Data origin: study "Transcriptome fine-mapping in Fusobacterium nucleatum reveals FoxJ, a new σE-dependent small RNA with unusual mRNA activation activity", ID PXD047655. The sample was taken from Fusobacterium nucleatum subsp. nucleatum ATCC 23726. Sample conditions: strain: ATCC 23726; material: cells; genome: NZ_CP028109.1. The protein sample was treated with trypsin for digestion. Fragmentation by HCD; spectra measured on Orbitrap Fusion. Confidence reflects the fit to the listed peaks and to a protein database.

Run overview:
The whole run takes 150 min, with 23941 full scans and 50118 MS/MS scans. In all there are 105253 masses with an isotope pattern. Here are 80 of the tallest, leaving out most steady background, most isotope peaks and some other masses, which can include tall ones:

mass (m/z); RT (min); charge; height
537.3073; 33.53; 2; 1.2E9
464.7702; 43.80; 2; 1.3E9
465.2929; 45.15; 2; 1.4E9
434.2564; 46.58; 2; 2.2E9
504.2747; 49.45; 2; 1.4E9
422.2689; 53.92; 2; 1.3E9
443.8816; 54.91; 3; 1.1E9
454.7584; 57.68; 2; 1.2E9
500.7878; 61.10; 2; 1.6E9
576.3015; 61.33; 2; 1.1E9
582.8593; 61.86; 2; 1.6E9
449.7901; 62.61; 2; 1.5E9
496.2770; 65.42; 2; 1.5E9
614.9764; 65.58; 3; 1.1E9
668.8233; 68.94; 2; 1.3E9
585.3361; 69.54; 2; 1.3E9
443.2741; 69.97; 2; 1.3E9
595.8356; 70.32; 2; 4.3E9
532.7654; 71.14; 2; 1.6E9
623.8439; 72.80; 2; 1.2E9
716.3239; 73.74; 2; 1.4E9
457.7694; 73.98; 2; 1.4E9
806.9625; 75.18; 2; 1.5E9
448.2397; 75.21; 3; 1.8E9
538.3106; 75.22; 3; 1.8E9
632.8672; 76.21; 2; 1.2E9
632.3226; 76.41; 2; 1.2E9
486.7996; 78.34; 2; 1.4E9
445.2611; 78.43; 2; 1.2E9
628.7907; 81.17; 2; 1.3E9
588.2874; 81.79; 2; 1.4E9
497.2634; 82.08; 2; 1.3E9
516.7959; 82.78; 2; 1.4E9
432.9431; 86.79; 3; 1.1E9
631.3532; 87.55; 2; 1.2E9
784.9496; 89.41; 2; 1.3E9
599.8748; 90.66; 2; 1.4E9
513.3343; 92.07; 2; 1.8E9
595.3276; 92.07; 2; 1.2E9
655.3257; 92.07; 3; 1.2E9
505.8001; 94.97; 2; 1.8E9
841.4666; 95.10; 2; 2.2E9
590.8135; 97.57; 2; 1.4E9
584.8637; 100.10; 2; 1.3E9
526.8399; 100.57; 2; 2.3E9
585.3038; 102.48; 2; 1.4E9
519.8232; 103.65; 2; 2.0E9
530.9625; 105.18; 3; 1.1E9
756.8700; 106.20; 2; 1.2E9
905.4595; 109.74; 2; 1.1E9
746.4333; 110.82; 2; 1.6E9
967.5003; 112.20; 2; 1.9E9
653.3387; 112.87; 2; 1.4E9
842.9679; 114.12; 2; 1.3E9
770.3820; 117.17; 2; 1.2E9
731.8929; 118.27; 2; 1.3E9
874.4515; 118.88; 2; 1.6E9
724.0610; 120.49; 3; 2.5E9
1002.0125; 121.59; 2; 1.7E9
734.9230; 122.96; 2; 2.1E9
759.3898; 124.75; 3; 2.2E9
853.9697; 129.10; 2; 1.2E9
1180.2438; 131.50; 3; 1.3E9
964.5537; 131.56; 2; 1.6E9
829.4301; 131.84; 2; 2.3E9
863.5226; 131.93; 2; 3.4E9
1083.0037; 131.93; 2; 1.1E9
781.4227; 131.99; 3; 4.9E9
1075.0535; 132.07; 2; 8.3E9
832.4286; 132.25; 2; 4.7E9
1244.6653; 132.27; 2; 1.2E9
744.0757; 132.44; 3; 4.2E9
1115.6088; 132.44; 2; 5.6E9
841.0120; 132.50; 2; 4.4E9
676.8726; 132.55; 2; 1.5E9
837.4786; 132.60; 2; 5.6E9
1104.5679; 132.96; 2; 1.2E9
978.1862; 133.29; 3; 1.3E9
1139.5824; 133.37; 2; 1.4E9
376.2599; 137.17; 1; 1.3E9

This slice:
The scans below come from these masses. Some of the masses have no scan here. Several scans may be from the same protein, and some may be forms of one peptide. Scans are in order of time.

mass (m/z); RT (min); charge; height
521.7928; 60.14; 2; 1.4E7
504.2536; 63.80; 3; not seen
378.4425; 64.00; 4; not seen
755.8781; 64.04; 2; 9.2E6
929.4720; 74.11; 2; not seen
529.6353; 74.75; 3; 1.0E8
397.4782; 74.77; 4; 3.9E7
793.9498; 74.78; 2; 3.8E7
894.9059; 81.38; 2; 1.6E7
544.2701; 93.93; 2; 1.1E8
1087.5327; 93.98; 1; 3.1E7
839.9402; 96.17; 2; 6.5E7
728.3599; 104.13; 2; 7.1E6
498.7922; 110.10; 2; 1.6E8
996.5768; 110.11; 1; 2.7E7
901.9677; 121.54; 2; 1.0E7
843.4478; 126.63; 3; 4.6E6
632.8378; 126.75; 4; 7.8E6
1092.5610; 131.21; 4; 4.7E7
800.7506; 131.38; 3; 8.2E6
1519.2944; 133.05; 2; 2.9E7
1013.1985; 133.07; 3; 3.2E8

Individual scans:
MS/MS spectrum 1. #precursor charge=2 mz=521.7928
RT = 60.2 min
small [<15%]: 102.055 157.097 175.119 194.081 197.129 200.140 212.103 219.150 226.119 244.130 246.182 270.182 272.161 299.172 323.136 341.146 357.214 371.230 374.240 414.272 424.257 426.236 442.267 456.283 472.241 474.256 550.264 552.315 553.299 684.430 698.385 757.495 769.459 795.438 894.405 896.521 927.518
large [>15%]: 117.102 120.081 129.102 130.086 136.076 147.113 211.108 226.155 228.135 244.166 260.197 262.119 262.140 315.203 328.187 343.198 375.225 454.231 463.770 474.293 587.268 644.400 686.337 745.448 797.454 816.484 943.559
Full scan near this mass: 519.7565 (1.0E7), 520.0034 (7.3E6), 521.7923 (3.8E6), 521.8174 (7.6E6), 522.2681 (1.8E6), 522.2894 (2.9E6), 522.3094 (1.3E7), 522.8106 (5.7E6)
What each peak is:
m/z 147.113: y1
m/z 244.166: y2
m/z 684.430: y6
m/z 472.241: b4
m/z 587.268: b5
m/z 686.337: b6
m/z 129.102: y1-H2O
m/z 130.086: y1-NH3
m/z 226.155: y2-H2O
m/z 341.146: b3-H2O
m/z 454.231: b4-H2O
m/z 328.187: internal-LDV
m/z 357.214: internal-DKL
m/z 456.283: internal-KLDV
Candidates:
1. DDKLDVIPK: very high
From: Hydrolase, alpha/beta domain protein (HMPREF0397_0973, D5RCN8)
Probably co-isolated: VQATGIVLDK [z=2] - b2 228.135, y2 262.140, b3 299.172, y3 375.225, y4 474.293, y6 644.400, y7 745.448, y8 816.484

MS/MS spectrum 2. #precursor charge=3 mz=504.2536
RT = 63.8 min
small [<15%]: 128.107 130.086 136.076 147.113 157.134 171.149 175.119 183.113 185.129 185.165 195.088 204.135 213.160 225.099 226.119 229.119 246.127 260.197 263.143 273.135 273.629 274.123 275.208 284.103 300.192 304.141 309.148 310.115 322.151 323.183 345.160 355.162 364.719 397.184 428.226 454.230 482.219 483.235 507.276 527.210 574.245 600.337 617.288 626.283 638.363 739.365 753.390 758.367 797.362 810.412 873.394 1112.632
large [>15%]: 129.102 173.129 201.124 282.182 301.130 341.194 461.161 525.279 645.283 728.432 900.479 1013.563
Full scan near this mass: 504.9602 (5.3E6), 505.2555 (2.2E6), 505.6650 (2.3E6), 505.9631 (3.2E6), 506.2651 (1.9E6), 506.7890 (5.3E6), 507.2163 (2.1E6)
What each peak is:
m/z 147.113: y1
m/z 204.135: y2
m/z 341.194: y3
m/z 428.226: y4
m/z 525.279: y5
m/z 263.143: y5^2
m/z 638.363: y6
m/z 753.390: y7
m/z 301.130: b2
m/z 461.161: b3
m/z 574.245: b4
m/z 645.283: b5
m/z 758.367: b6
m/z 873.394: b7
m/z 129.102: y1-H2O
m/z 130.086: y1-NH3
m/z 323.183: y3-H2O
m/z 273.135: a2
m/z 617.288: a5
m/z 304.141: internal-PSH-H2O
m/z 322.151: internal-PSH
m/z 345.160: internal-C(cam)LA
m/z 482.219: internal-HC(cam)LA
m/z 136.076: imm Y
Candidates:
1. YHC(cam)LAIDLPSHGK: very high
From: Hydrolase, alpha/beta domain protein (HMPREF0397_0973, D5RCN8)

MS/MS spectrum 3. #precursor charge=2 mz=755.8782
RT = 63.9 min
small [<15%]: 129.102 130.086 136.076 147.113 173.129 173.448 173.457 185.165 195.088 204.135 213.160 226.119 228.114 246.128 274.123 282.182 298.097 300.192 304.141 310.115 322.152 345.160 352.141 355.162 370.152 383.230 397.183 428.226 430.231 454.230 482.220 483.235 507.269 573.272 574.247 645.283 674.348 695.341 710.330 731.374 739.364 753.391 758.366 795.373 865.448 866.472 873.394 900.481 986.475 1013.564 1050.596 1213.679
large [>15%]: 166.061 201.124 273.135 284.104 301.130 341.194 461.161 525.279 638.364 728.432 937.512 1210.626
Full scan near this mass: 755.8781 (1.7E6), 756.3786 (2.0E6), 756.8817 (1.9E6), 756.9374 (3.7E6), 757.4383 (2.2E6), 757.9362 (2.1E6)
Same neutral mass as scan 2, at another charge and at about the same time. The peaks in common include that scan's b7, y1, y2, y3, y4, y5, y6 and y7.
What each peak is:
m/z 147.113: y1
m/z 204.135: y2
m/z 341.194: y3
m/z 428.226: y4
m/z 525.279: y5
m/z 638.364: y6
m/z 753.391: y7
m/z 866.472: y8
m/z 937.512: y9
m/z 1050.596: y10
m/z 1210.626: y11
m/z 674.348: y12^2
m/z 301.130: b2
m/z 461.161: b3
m/z 574.247: b4
m/z 645.283: b5
m/z 758.366: b6
m/z 873.394: b7
m/z 986.475: b8
m/z 129.102: y1-H2O
m/z 130.086: y1-NH3
m/z 507.269: y5-H2O
m/z 273.135: a2
m/z 195.088: internal-HG
m/z 246.128: internal-C(cam)L-CO
m/z 274.123: internal-C(cam)L
m/z 298.097: internal-HC(cam)
m/z 304.141: internal-PSH-H2O
m/z 322.152: internal-PSH
m/z 345.160: internal-C(cam)LA
m/z 482.220: internal-HC(cam)LA
m/z 136.076: imm Y
Candidates:
1. YHC(cam)LAIDLPSHGK: very high
From: Hydrolase, alpha/beta domain protein (HMPREF0397_0973, D5RCN8)

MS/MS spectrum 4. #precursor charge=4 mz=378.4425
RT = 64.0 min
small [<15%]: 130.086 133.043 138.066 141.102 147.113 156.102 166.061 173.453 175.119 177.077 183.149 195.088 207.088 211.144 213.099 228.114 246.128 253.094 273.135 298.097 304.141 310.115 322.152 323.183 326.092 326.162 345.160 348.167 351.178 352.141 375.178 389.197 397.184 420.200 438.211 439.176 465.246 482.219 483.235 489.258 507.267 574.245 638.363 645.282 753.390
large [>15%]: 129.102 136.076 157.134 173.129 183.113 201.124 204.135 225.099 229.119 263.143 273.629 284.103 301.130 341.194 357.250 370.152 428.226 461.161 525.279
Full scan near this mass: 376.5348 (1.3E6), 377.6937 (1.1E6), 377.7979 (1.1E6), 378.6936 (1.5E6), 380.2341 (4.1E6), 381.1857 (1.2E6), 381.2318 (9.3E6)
Same neutral mass as scan 3, in a different charge state and at about the same time. Shared peaks include that scan's b5, y1, y2, y3, y4, y5, y6 and y7.
What each peak is:
m/z 147.113: y1
m/z 204.135: y2
m/z 341.194: y3
m/z 428.226: y4
m/z 525.279: y5
m/z 263.143: y5^2
m/z 638.363: y6
m/z 753.390: y7
m/z 301.130: b2
m/z 461.161: b3
m/z 574.245: b4
m/z 645.282: b5
m/z 129.102: y1-H2O
m/z 130.086: y1-NH3
m/z 323.183: y3-H2O
m/z 507.267: y5-H2O
m/z 273.135: a2
m/z 183.149: internal-LP-CO
m/z 195.088: internal-HG
m/z 201.124: internal-ID-CO
m/z 207.088: internal-SH-H2O
m/z 211.144: internal-LP
m/z 225.099: internal-SH
m/z 229.119: internal-ID
m/z 298.097: internal-HC(cam)
m/z 304.141: internal-PSH-H2O
m/z 322.152: internal-PSH
m/z 345.160: internal-C(cam)LA
m/z 482.219: internal-HC(cam)LA
m/z 133.043: imm C(cam)
m/z 136.076: imm Y
Candidates:
1. YHC(cam)LAIDLPSHGK: very high
From: Hydrolase, alpha/beta domain protein (HMPREF0397_0973, D5RCN8)

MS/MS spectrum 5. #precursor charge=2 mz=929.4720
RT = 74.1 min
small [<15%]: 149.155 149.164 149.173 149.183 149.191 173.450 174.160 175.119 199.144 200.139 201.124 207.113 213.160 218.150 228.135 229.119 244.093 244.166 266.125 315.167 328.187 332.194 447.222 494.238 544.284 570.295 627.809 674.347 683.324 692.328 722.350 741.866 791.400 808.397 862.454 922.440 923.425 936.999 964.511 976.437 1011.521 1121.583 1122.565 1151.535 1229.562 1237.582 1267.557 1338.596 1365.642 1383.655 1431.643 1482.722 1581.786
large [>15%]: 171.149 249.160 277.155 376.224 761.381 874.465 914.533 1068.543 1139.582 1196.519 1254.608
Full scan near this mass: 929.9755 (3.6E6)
What each peak is:
m/z 218.150: y2
m/z 332.194: y3
m/z 447.222: y4
m/z 674.347: y6
m/z 761.381: y7
m/z 874.465: y8
m/z 1011.521: y9
m/z 1068.543: y10
m/z 1139.582: y11
m/z 570.295: y11^2
m/z 1254.608: y12
m/z 627.809: y12^2
m/z 1383.655: y13
m/z 692.328: y13^2
m/z 1482.722: y14
m/z 741.866: y14^2
m/z 1581.786: y15
m/z 791.400: y15^2
m/z 277.155: b2
m/z 376.224: b3
m/z 200.139: y2-H2O
m/z 201.124: y2-NH3
m/z 315.167: y3-NH3
m/z 1122.565: y11-NH3
m/z 1237.582: y12-NH3
m/z 1365.642: y13-H2O
m/z 683.324: y13-H2O^2
m/z 249.160: a2
m/z 171.149: internal-VV-CO
m/z 199.144: internal-VV
m/z 213.160: internal-IV
m/z 228.135: internal-NL
m/z 229.119: internal-VE
m/z 244.093: internal-N(deam)AG
m/z 266.125: internal-AGH
m/z 328.187: internal-VVE
Candidates:
1. YIVVEN(deam)AGHISNLDNAK: very high
From: Hydrolase, alpha/beta domain protein (HMPREF0397_0973, D5RCN8)

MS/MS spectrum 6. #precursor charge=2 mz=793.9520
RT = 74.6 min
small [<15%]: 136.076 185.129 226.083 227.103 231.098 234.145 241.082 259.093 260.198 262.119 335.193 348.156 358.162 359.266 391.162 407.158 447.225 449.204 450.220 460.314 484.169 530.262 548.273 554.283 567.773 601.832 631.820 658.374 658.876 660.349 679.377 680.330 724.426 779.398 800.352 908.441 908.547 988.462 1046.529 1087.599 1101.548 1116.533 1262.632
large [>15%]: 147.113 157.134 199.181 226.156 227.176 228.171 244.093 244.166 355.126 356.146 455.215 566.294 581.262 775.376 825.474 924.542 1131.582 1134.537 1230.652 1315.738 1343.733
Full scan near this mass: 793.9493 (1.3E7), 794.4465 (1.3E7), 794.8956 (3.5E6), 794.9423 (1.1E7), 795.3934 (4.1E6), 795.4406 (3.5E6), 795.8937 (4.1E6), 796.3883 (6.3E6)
Compared with scan 1, this peptide measures about 544.32 Da heavier. The peaks in common include scan 1's y1 and y2. Moved by the same mass: scan 1's b5 to 1131.582 (b10 here), b6 to 1230.652 (b11 here).
What each peak is:
m/z 147.113: y1
m/z 244.166: y2
m/z 185.129: b2
m/z 660.349: b6
m/z 775.376: b7
m/z 1131.582: b10
m/z 566.294: b10^2
m/z 1230.652: b11
m/z 1343.733: b12
m/z 226.156: y2-H2O
m/z 157.134: a2
m/z 1315.738: a12
Candidates:
1. AIFGRDDKLDVIPK: very high
From: Hydrolase, alpha/beta domain protein (HMPREF0397_0973, D5RCN8)
Probably co-isolated: LLVKPEEVVMDTSK [z=2] - b2 227.176, y2 234.145, y3 335.193, y4 450.220, y5 581.262, y6 680.330, y7 779.398, y8 908.441, b8 908.547, y10 1134.537, y11 1262.632

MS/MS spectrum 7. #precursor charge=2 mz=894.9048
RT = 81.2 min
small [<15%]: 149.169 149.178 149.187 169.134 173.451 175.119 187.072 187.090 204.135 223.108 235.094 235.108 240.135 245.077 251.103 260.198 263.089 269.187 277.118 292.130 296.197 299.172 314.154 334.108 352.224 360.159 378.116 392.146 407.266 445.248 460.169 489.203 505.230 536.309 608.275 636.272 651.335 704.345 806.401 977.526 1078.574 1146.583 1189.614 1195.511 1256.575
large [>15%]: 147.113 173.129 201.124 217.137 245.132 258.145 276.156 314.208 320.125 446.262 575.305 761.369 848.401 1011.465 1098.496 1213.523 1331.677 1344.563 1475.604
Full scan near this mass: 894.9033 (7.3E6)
What each peak is:
m/z 147.113: y1
m/z 276.156: y2
m/z 446.262: y4
m/z 575.305: y5
m/z 704.345: y6
m/z 761.369: y7
m/z 848.401: y8
m/z 1011.465: y9
m/z 1098.496: y10
m/z 1213.523: y11
m/z 1344.563: y12
m/z 1475.604: y13
m/z 201.124: b2
m/z 314.208: b3
m/z 445.248: b4
m/z 258.145: y2-H2O
m/z 1195.511: y11-H2O
m/z 296.197: b3-H2O
m/z 173.129: a2
m/z 187.072: internal-GE
m/z 217.137: internal-IM-CO
m/z 223.108: internal-SY-CO
m/z 235.094: internal-MM-CO
m/z 245.132: internal-IM
m/z 251.103: internal-SY
m/z 263.089: internal-MM
m/z 334.108: internal-MDS
m/z 378.116: internal-MMD
Candidates:
1. SIIMMDSYSGEEGIEK: very high
From: Hydrolase, alpha/beta domain protein (HMPREF0397_0973, D5RCN8)

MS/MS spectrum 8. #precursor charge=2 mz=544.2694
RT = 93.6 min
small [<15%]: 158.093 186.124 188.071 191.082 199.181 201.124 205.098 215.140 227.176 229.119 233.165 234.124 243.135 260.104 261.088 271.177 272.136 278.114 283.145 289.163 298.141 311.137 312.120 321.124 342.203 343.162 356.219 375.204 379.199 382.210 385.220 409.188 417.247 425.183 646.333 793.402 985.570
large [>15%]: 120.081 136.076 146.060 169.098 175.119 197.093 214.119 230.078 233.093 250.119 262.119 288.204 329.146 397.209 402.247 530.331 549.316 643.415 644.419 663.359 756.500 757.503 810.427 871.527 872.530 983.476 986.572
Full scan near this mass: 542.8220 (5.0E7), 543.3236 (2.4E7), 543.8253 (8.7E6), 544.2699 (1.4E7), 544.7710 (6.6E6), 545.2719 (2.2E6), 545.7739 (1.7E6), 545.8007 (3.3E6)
What each peak is:
m/z 175.119: y1
m/z 289.163: y2
m/z 402.247: y3
m/z 549.316: y4
m/z 663.359: y5
m/z 810.427: y6
m/z 278.114: b2
m/z 425.183: b3
m/z 158.093: y1-NH3
m/z 272.136: y2-NH3
m/z 385.220: y3-NH3
m/z 646.333: y5-NH3
m/z 793.402: y6-NH3
m/z 260.104: b2-H2O
m/z 261.088: b2-NH3
m/z 250.119: a2
m/z 234.124: internal-FN-CO
m/z 262.119: internal-FN
m/z 283.145: internal-YF-CO
m/z 311.137: internal-YF
m/z 375.204: internal-NFL
m/z 409.188: internal-FNF
m/z 120.081: imm F
m/z 136.076: imm Y
Candidates:
1. NYFNFLNR: very high
From: Hydrolase, alpha/beta domain protein (HMPREF0397_0973, D5RCN8)

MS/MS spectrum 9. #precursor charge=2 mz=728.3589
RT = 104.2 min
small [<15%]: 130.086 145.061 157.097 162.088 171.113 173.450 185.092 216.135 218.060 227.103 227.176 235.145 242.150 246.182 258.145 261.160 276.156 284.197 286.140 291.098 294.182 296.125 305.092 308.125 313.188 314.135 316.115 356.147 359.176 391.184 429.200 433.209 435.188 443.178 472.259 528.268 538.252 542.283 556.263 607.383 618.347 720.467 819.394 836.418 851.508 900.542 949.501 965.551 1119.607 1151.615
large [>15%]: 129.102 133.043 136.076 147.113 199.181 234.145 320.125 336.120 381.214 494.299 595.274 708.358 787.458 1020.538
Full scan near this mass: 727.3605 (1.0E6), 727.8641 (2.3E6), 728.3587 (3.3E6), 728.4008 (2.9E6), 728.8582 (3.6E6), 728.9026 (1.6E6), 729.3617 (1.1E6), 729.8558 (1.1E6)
What each peak is:
m/z 147.113: y1
m/z 234.145: y2
m/z 381.214: y3
m/z 494.299: y4
m/z 607.383: y5
m/z 720.467: y6
m/z 851.508: y7
m/z 965.551: y8
m/z 1151.615: y10
m/z 145.061: b2
m/z 305.092: b3
m/z 129.102: y1-H2O
m/z 130.086: y1-NH3
m/z 216.135: y2-H2O
m/z 359.176: internal-NML
m/z 472.259: internal-NMLI
m/z 133.043: imm C(cam)
Candidates:
1. SGC(cam)GENMLILFSK: high
From: Uncharacterized protein (HMPREF0397_0296, D5RAR1)
Probably co-isolated: DGYVALQLGFDEK [z=2] - y2 276.156, b3 336.120, y3 391.184, b4 435.188, y4 538.252, y5 595.274, y6 708.358, y7 836.418, y8 949.501, y9 1020.538, y10 1119.607

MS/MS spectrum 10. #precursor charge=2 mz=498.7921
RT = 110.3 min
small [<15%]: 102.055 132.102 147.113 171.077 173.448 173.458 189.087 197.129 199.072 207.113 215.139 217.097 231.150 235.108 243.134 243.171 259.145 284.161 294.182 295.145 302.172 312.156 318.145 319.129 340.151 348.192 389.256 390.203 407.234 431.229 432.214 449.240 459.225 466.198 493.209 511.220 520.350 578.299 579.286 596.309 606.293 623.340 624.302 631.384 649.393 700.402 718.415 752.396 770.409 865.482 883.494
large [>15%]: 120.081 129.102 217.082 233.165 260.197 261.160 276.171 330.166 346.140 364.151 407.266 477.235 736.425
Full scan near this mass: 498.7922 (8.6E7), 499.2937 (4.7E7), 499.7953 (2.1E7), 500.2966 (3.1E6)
What each peak is:
m/z 132.102: y1
m/z 260.197: y2
m/z 407.266: y3
m/z 520.350: y4
m/z 649.393: y5
m/z 736.425: y6
m/z 883.494: y7
m/z 261.160: b2
m/z 348.192: b3
m/z 477.235: b4
m/z 865.482: b7
m/z 243.171: y2-NH3
m/z 389.256: y3-H2O
m/z 631.384: y5-H2O
m/z 718.415: y6-H2O
m/z 459.225: b4-H2O
m/z 233.165: a2
m/z 449.240: a4
m/z 189.087: internal-SE-CO
m/z 199.072: internal-SE-H2O
m/z 207.113: internal-FS-CO
m/z 215.139: internal-EI-CO
m/z 217.082: internal-SE
m/z 217.097: internal-FS-H2O
m/z 235.108: internal-FS
m/z 243.134: internal-EI
m/z 276.171: internal-FK
m/z 312.156: internal-SEI-H2O
m/z 330.166: internal-SEI
m/z 346.140: internal-FSE-H2O
m/z 364.151: internal-FSE
m/z 390.203: internal-EIF
m/z 102.055: imm E
m/z 120.081: imm F
Candidates:
1. IFSEIFKL: very high
From: Hydrolase, alpha/beta domain protein (HMPREF0397_0973, D5RCN8)

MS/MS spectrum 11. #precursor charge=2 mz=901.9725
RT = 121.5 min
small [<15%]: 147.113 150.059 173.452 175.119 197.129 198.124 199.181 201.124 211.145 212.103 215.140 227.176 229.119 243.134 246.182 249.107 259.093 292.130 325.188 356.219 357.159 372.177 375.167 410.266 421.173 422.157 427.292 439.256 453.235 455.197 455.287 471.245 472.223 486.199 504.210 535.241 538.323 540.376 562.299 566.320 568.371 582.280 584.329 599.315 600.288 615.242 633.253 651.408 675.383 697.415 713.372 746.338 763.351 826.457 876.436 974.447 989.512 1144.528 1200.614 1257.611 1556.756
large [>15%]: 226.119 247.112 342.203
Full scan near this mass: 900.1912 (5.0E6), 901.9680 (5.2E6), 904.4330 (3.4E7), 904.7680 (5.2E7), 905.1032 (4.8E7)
What each peak is:
m/z 150.059: y1
m/z 247.112: y2
m/z 375.167: y3
m/z 472.223: y4
m/z 227.176: b2
m/z 342.203: b3
m/z 455.287: b4
m/z 568.371: b5
m/z 697.415: b6
m/z 826.457: b7
m/z 989.512: b8
m/z 357.159: y3-H2O
m/z 455.197: y4-NH3
m/z 1200.614: b10-H2O
m/z 199.181: a2
m/z 427.292: a4
m/z 540.376: a5
m/z 197.129: internal-TI-H2O
m/z 198.124: internal-PQ-CO
m/z 201.124: internal-LD-CO
m/z 211.145: internal-IP
m/z 215.140: internal-TI
m/z 226.119: internal-PQ
m/z 229.119: internal-LD
m/z 243.134: internal-IE
m/z 259.093: internal-EE
m/z 292.130: internal-YQ
m/z 356.219: internal-LIE
m/z 372.177: internal-IEE
m/z 421.173: internal-EYQ
m/z 422.157: internal-EEY
m/z 471.245: internal-DLIE
m/z 535.241: internal-IEEY
Candidates:
1. LLDLIEEYQTIPQPM: very high
From: Hydrolase, alpha/beta domain protein (HMPREF0397_0973, D5RCN8)

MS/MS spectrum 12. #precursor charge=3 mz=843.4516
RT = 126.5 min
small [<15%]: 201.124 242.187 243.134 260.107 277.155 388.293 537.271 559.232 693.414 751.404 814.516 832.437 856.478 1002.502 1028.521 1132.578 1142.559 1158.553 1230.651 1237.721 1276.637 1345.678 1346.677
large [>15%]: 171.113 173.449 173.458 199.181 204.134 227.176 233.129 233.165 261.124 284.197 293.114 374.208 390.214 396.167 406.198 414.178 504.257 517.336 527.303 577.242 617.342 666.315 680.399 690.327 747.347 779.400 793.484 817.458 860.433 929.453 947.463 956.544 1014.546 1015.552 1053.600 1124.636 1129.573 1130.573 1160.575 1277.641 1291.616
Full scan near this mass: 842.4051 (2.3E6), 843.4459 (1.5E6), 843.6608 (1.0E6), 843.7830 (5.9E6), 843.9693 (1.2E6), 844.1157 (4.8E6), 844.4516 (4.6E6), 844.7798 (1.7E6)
What each peak is:
m/z 388.293: y3
m/z 517.336: y4
m/z 680.399: y5
m/z 793.484: y6
m/z 956.544: y7
m/z 1053.600: y8
m/z 527.303: y8^2
m/z 1124.636: y9
m/z 1237.721: y10
m/z 414.178: b3
m/z 577.242: b4
m/z 690.327: b5
m/z 747.347: b6
m/z 860.433: b7
m/z 947.463: b8
m/z 1160.575: b11
m/z 1291.616: b12
m/z 396.167: b3-H2O
m/z 559.232: b4-H2O
m/z 929.453: b8-H2O
m/z 1028.521: b9-H2O
m/z 1142.559: b11-H2O
m/z 832.437: a7
m/z 1132.578: a11
m/z 171.113: internal-IG
m/z 201.124: internal-LS
m/z 233.129: internal-PY-CO
m/z 242.187: internal-LK
m/z 243.134: internal-EL
m/z 261.124: internal-PY
m/z 277.155: internal-YI
m/z 284.197: internal-IGL
m/z 293.114: internal-YE
m/z 374.208: internal-PYL
m/z 406.198: internal-LYE
m/z 537.271: internal-PYLY
m/z 666.315: internal-PYLYE
m/z 779.400: internal-PYLYEL
Candidates:
1. EFHYIGLSVGGMLAPYLYELKK: very high
From: Hydrolase, alpha/beta domain protein (HMPREF0397_0973, D5RCN8)
Probably co-isolated: ILLDGENLSIINWGK [z=2] - y2 204.134, b2 227.176, y3 390.214, y4 504.257, y5 617.342, y7 817.458, y11 1230.651, y12 1345.678

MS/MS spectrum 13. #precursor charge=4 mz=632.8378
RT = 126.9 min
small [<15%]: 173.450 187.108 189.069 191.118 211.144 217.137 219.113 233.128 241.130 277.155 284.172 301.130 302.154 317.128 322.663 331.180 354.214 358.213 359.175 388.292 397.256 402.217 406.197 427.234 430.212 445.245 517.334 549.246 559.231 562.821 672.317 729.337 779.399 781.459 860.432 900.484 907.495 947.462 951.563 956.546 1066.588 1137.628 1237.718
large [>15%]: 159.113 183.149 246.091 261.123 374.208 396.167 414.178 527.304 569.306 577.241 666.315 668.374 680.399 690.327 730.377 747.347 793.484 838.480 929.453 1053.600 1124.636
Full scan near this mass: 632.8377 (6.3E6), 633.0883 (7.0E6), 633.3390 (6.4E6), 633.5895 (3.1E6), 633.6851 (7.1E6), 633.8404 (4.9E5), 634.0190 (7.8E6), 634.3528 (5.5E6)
Same neutral mass as scan 12, in a different charge state and at about the same time. Recurring here: scan 12's y4, y5, y6, y7, y8, y8^2, y9 and y10.
What each peak is:
m/z 388.292: y3
m/z 517.334: y4
m/z 680.399: y5
m/z 793.484: y6
m/z 956.546: y7
m/z 1053.600: y8
m/z 527.304: y8^2
m/z 1124.636: y9
m/z 562.821: y9^2
m/z 1237.718: y10
m/z 414.178: b3
m/z 577.241: b4
m/z 690.327: b5
m/z 747.347: b6
m/z 860.432: b7
m/z 947.462: b8
m/z 396.167: b3-H2O
m/z 559.231: b4-H2O
m/z 672.317: b5-H2O
m/z 729.337: b6-H2O
m/z 929.453: b8-H2O
m/z 549.246: a4
m/z 159.113: internal-SV-CO
m/z 187.108: internal-SV
m/z 189.069: internal-GM
m/z 233.128: internal-PY-CO
m/z 246.091: internal-GGM
m/z 261.123: internal-PY
m/z 277.155: internal-YI
m/z 301.130: internal-HY
m/z 302.154: internal-GML
m/z 359.175: internal-GGML
m/z 374.208: internal-PYL
m/z 406.197: internal-LYE
m/z 445.245: internal-LAPY
m/z 666.315: internal-PYLYE
m/z 779.399: internal-PYLYEL
Candidates:
1. EFHYIGLSVGGMLAPYLYELKK: very high
From: Hydrolase, alpha/beta domain protein (HMPREF0397_0973, D5RCN8)
Probably co-isolated: FAPIFSVADLGIVGDLHK [z=3] - b2 219.113, y2 284.172, y3 397.256, y5 569.306, y6 668.374, y7 781.459, y8 838.480, y9 951.563, y10 1066.588, y11 1137.628

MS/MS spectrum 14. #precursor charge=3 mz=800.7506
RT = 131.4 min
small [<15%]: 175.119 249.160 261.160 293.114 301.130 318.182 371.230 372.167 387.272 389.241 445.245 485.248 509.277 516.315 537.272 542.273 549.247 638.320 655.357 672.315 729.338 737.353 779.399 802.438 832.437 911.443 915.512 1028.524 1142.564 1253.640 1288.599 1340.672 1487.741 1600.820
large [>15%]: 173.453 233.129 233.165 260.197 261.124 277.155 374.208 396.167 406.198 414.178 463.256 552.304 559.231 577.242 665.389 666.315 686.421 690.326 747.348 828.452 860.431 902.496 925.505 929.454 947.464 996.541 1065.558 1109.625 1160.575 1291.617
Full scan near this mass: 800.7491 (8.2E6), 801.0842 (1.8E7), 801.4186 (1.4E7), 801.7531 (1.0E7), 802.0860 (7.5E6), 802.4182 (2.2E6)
Relative to scan 13, the neutral mass is about 128.09 Da lighter. Shared peaks include that scan's b3, b4, b5, b6, b7 and b8. Moved by the same mass: scan 13's y3 to 260.197 (y2 here), y4 to 389.241 (y3 here), y5 to 552.304 (y4 here), y6 to 665.389 (y5 here), y7 to 828.452 (y6 here).
What each peak is:
m/z 260.197: y2
m/z 389.241: y3
m/z 552.304: y4
m/z 665.389: y5
m/z 828.452: y6
m/z 925.505: y7
m/z 463.256: y7^2
m/z 996.541: y8
m/z 1109.625: y9
m/z 414.178: b3
m/z 577.242: b4
m/z 690.326: b5
m/z 747.348: b6
m/z 860.431: b7
m/z 947.464: b8
m/z 1160.575: b11
m/z 1291.617: b12
m/z 371.230: y3-H2O
m/z 396.167: b3-H2O
m/z 559.231: b4-H2O
m/z 672.315: b5-H2O
m/z 729.338: b6-H2O
m/z 929.454: b8-H2O
m/z 1028.524: b9-H2O
m/z 1142.564: b11-H2O
m/z 549.247: a4
m/z 832.437: a7
m/z 233.129: internal-PY-CO
m/z 249.160: internal-YI-CO
m/z 261.124: internal-PY
m/z 277.155: internal-YI
m/z 293.114: internal-YE
m/z 301.130: internal-HY
m/z 374.208: internal-PYL
m/z 406.198: internal-LYE
m/z 445.245: internal-LAPY
m/z 537.272: internal-PYLY
m/z 666.315: internal-PYLYE
m/z 779.399: internal-PYLYEL
Candidates:
1. EFHYIGLSVGGMLAPYLYELK: very high
From: Hydrolase, alpha/beta domain protein (HMPREF0397_0973, D5RCN8)

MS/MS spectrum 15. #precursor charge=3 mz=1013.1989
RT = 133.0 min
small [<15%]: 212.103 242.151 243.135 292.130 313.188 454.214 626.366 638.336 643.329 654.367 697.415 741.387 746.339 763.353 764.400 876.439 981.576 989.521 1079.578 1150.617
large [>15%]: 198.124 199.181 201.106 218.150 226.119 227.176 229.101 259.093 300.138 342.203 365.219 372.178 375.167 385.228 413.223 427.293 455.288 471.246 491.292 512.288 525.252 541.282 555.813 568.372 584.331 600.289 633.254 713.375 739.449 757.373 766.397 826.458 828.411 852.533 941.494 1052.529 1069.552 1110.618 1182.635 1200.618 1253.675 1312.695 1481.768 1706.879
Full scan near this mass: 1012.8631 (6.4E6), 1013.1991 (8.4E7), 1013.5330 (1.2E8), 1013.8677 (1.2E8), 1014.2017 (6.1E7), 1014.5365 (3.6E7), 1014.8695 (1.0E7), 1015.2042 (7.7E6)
Against scan 11, the neutral mass is about 1234.64 Da heavier. Shared peaks include that scan's b2, b3, b4, b5, b6, b7 and b8. Shifted by that mass: scan 11's y2 to 1481.768 (y13 here), y4 to 1706.879 (y15 here).
What each peak is:
m/z 218.150: y2
m/z 365.219: y3
m/z 512.288: y4
m/z 643.329: y5
m/z 757.373: y6
m/z 828.411: y7
m/z 941.494: y8
m/z 471.246: y8^2
m/z 1069.552: y9
m/z 1182.635: y10
m/z 1253.675: y11
m/z 1481.768: y13
m/z 741.387: y13^2
m/z 1706.879: y15
m/z 227.176: b2
m/z 342.203: b3
m/z 455.288: b4
m/z 568.372: b5
m/z 697.415: b6
m/z 826.458: b7
m/z 989.521: b8
m/z 1052.529: y9-NH3
m/z 1200.618: b10-H2O
m/z 199.181: a2
m/z 427.293: a4
m/z 198.124: internal-PQ-CO
m/z 201.106: internal-PM-CO
m/z 226.119: internal-PQ
m/z 229.101: internal-PM
m/z 242.151: internal-IQ
m/z 243.135: internal-IE
m/z 259.093: internal-EE
m/z 292.130: internal-YQ
m/z 300.138: internal-PMA
m/z 313.188: internal-AIQ
m/z 372.178: internal-IEE
m/z 413.223: internal-PMAI
m/z 454.214: internal-PQPM
m/z 525.252: internal-PQPMA
m/z 541.282: internal-PMAIQ
m/z 638.336: internal-PQPMAI
m/z 654.367: internal-PMAIQI
Candidates:
1. LLDLIEEYQTIPQPMAIQIANMFFAK: very high
From: Hydrolase, alpha/beta domain protein (HMPREF0397_0973, D5RCN8)

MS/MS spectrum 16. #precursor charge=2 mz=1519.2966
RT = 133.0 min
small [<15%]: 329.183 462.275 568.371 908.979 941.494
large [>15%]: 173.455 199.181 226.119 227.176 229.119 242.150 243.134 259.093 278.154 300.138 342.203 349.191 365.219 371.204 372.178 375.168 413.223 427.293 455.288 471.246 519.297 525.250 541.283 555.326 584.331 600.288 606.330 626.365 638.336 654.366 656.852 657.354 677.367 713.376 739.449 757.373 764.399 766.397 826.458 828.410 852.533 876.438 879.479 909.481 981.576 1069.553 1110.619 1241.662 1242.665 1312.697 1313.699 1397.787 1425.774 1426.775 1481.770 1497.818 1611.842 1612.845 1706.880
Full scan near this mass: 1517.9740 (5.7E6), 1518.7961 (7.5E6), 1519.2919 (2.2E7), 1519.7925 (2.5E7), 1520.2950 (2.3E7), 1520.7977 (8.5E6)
What each peak is:
m/z 278.154: y2
m/z 349.191: y3
m/z 462.275: y4
m/z 519.297: y5
m/z 606.330: y6
m/z 677.367: y7
m/z 764.399: y8
m/z 713.376: y15^2
m/z 371.204: b3
m/z 555.326: b5
m/z 626.365: b6
m/z 739.449: b7
m/z 852.533: b8
m/z 981.576: b9
m/z 1110.619: b10
m/z 1241.662: b11
m/z 1312.697: b12
m/z 1425.774: b13
m/z 1611.842: b15
m/z 1706.880: y18-H2O
m/z 1397.787: a13
m/z 242.150: internal-GLA
m/z 329.183: internal-ASGL
m/z 372.178: internal-IEE
m/z 1242.665: b11 13C
m/z 1313.699: b12 13C
m/z 1426.775: b13 13C
m/z 1612.845: b15 13C
Candidates:
1. RVDIAALIEEMAIADAGFATTISASGLAMK via the M+1 peak: high

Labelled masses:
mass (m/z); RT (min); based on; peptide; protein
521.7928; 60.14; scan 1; DDKLDVIPK; Hydrolase, alpha/beta domain protein (D5RCN8)
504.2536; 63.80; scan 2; YHC(cam)LAIDLPSHGK; Hydrolase, alpha/beta domain protein (D5RCN8)
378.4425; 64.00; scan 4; YHC(cam)LAIDLPSHGK; Hydrolase, alpha/beta domain protein (D5RCN8)
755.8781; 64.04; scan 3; YHC(cam)LAIDLPSHGK; Hydrolase, alpha/beta domain protein (D5RCN8)
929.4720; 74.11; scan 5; YIVVEN(deam)AGHISNLDNAK; Hydrolase, alpha/beta domain protein (D5RCN8)
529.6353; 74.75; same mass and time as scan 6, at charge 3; AIFGRDDKLDVIPK; Hydrolase, alpha/beta domain protein (D5RCN8)
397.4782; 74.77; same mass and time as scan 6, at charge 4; AIFGRDDKLDVIPK; Hydrolase, alpha/beta domain protein (D5RCN8)
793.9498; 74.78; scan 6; AIFGRDDKLDVIPK; Hydrolase, alpha/beta domain protein (D5RCN8)
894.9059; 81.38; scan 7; SIIMMDSYSGEEGIEK; Hydrolase, alpha/beta domain protein (D5RCN8)
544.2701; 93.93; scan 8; NYFNFLNR; Hydrolase, alpha/beta domain protein (D5RCN8)
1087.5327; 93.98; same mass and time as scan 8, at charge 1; NYFNFLNR; Hydrolase, alpha/beta domain protein (D5RCN8)
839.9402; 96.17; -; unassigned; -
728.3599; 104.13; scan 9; SGC(cam)GENMLILFSK; Uncharacterized protein (D5RAR1)
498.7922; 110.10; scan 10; IFSEIFKL; Hydrolase, alpha/beta domain protein (D5RCN8)
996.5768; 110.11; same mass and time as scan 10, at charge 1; IFSEIFKL; Hydrolase, alpha/beta domain protein (D5RCN8)
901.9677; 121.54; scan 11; LLDLIEEYQTIPQPM; Hydrolase, alpha/beta domain protein (D5RCN8)
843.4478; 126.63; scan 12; EFHYIGLSVGGMLAPYLYELKK; Hydrolase, alpha/beta domain protein (D5RCN8)
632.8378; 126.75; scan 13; EFHYIGLSVGGMLAPYLYELKK; Hydrolase, alpha/beta domain protein (D5RCN8)
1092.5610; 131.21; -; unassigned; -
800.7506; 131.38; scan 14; EFHYIGLSVGGMLAPYLYELK; Hydrolase, alpha/beta domain protein (D5RCN8)
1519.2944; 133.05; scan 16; RVDIAALIEEMAIADAGFATTISASGLAMK via the M+1 peak; -
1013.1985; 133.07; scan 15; LLDLIEEYQTIPQPMAIQIANMFFAK; Hydrolase, alpha/beta domain protein (D5RCN8)

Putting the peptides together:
- Scans 1, 2, 3, 4, 5, 6, 7, 8, 10, 11, 12, 13, 14 and 15: 11 peptides of Hydrolase, alpha/beta domain protein (HMPREF0397_0973, D5RCN8). These scans cover residues 38-50, 79-100, 105-120, 127-152, 161-168, 186-199, 232-248 and 253-260 of its 260 residues.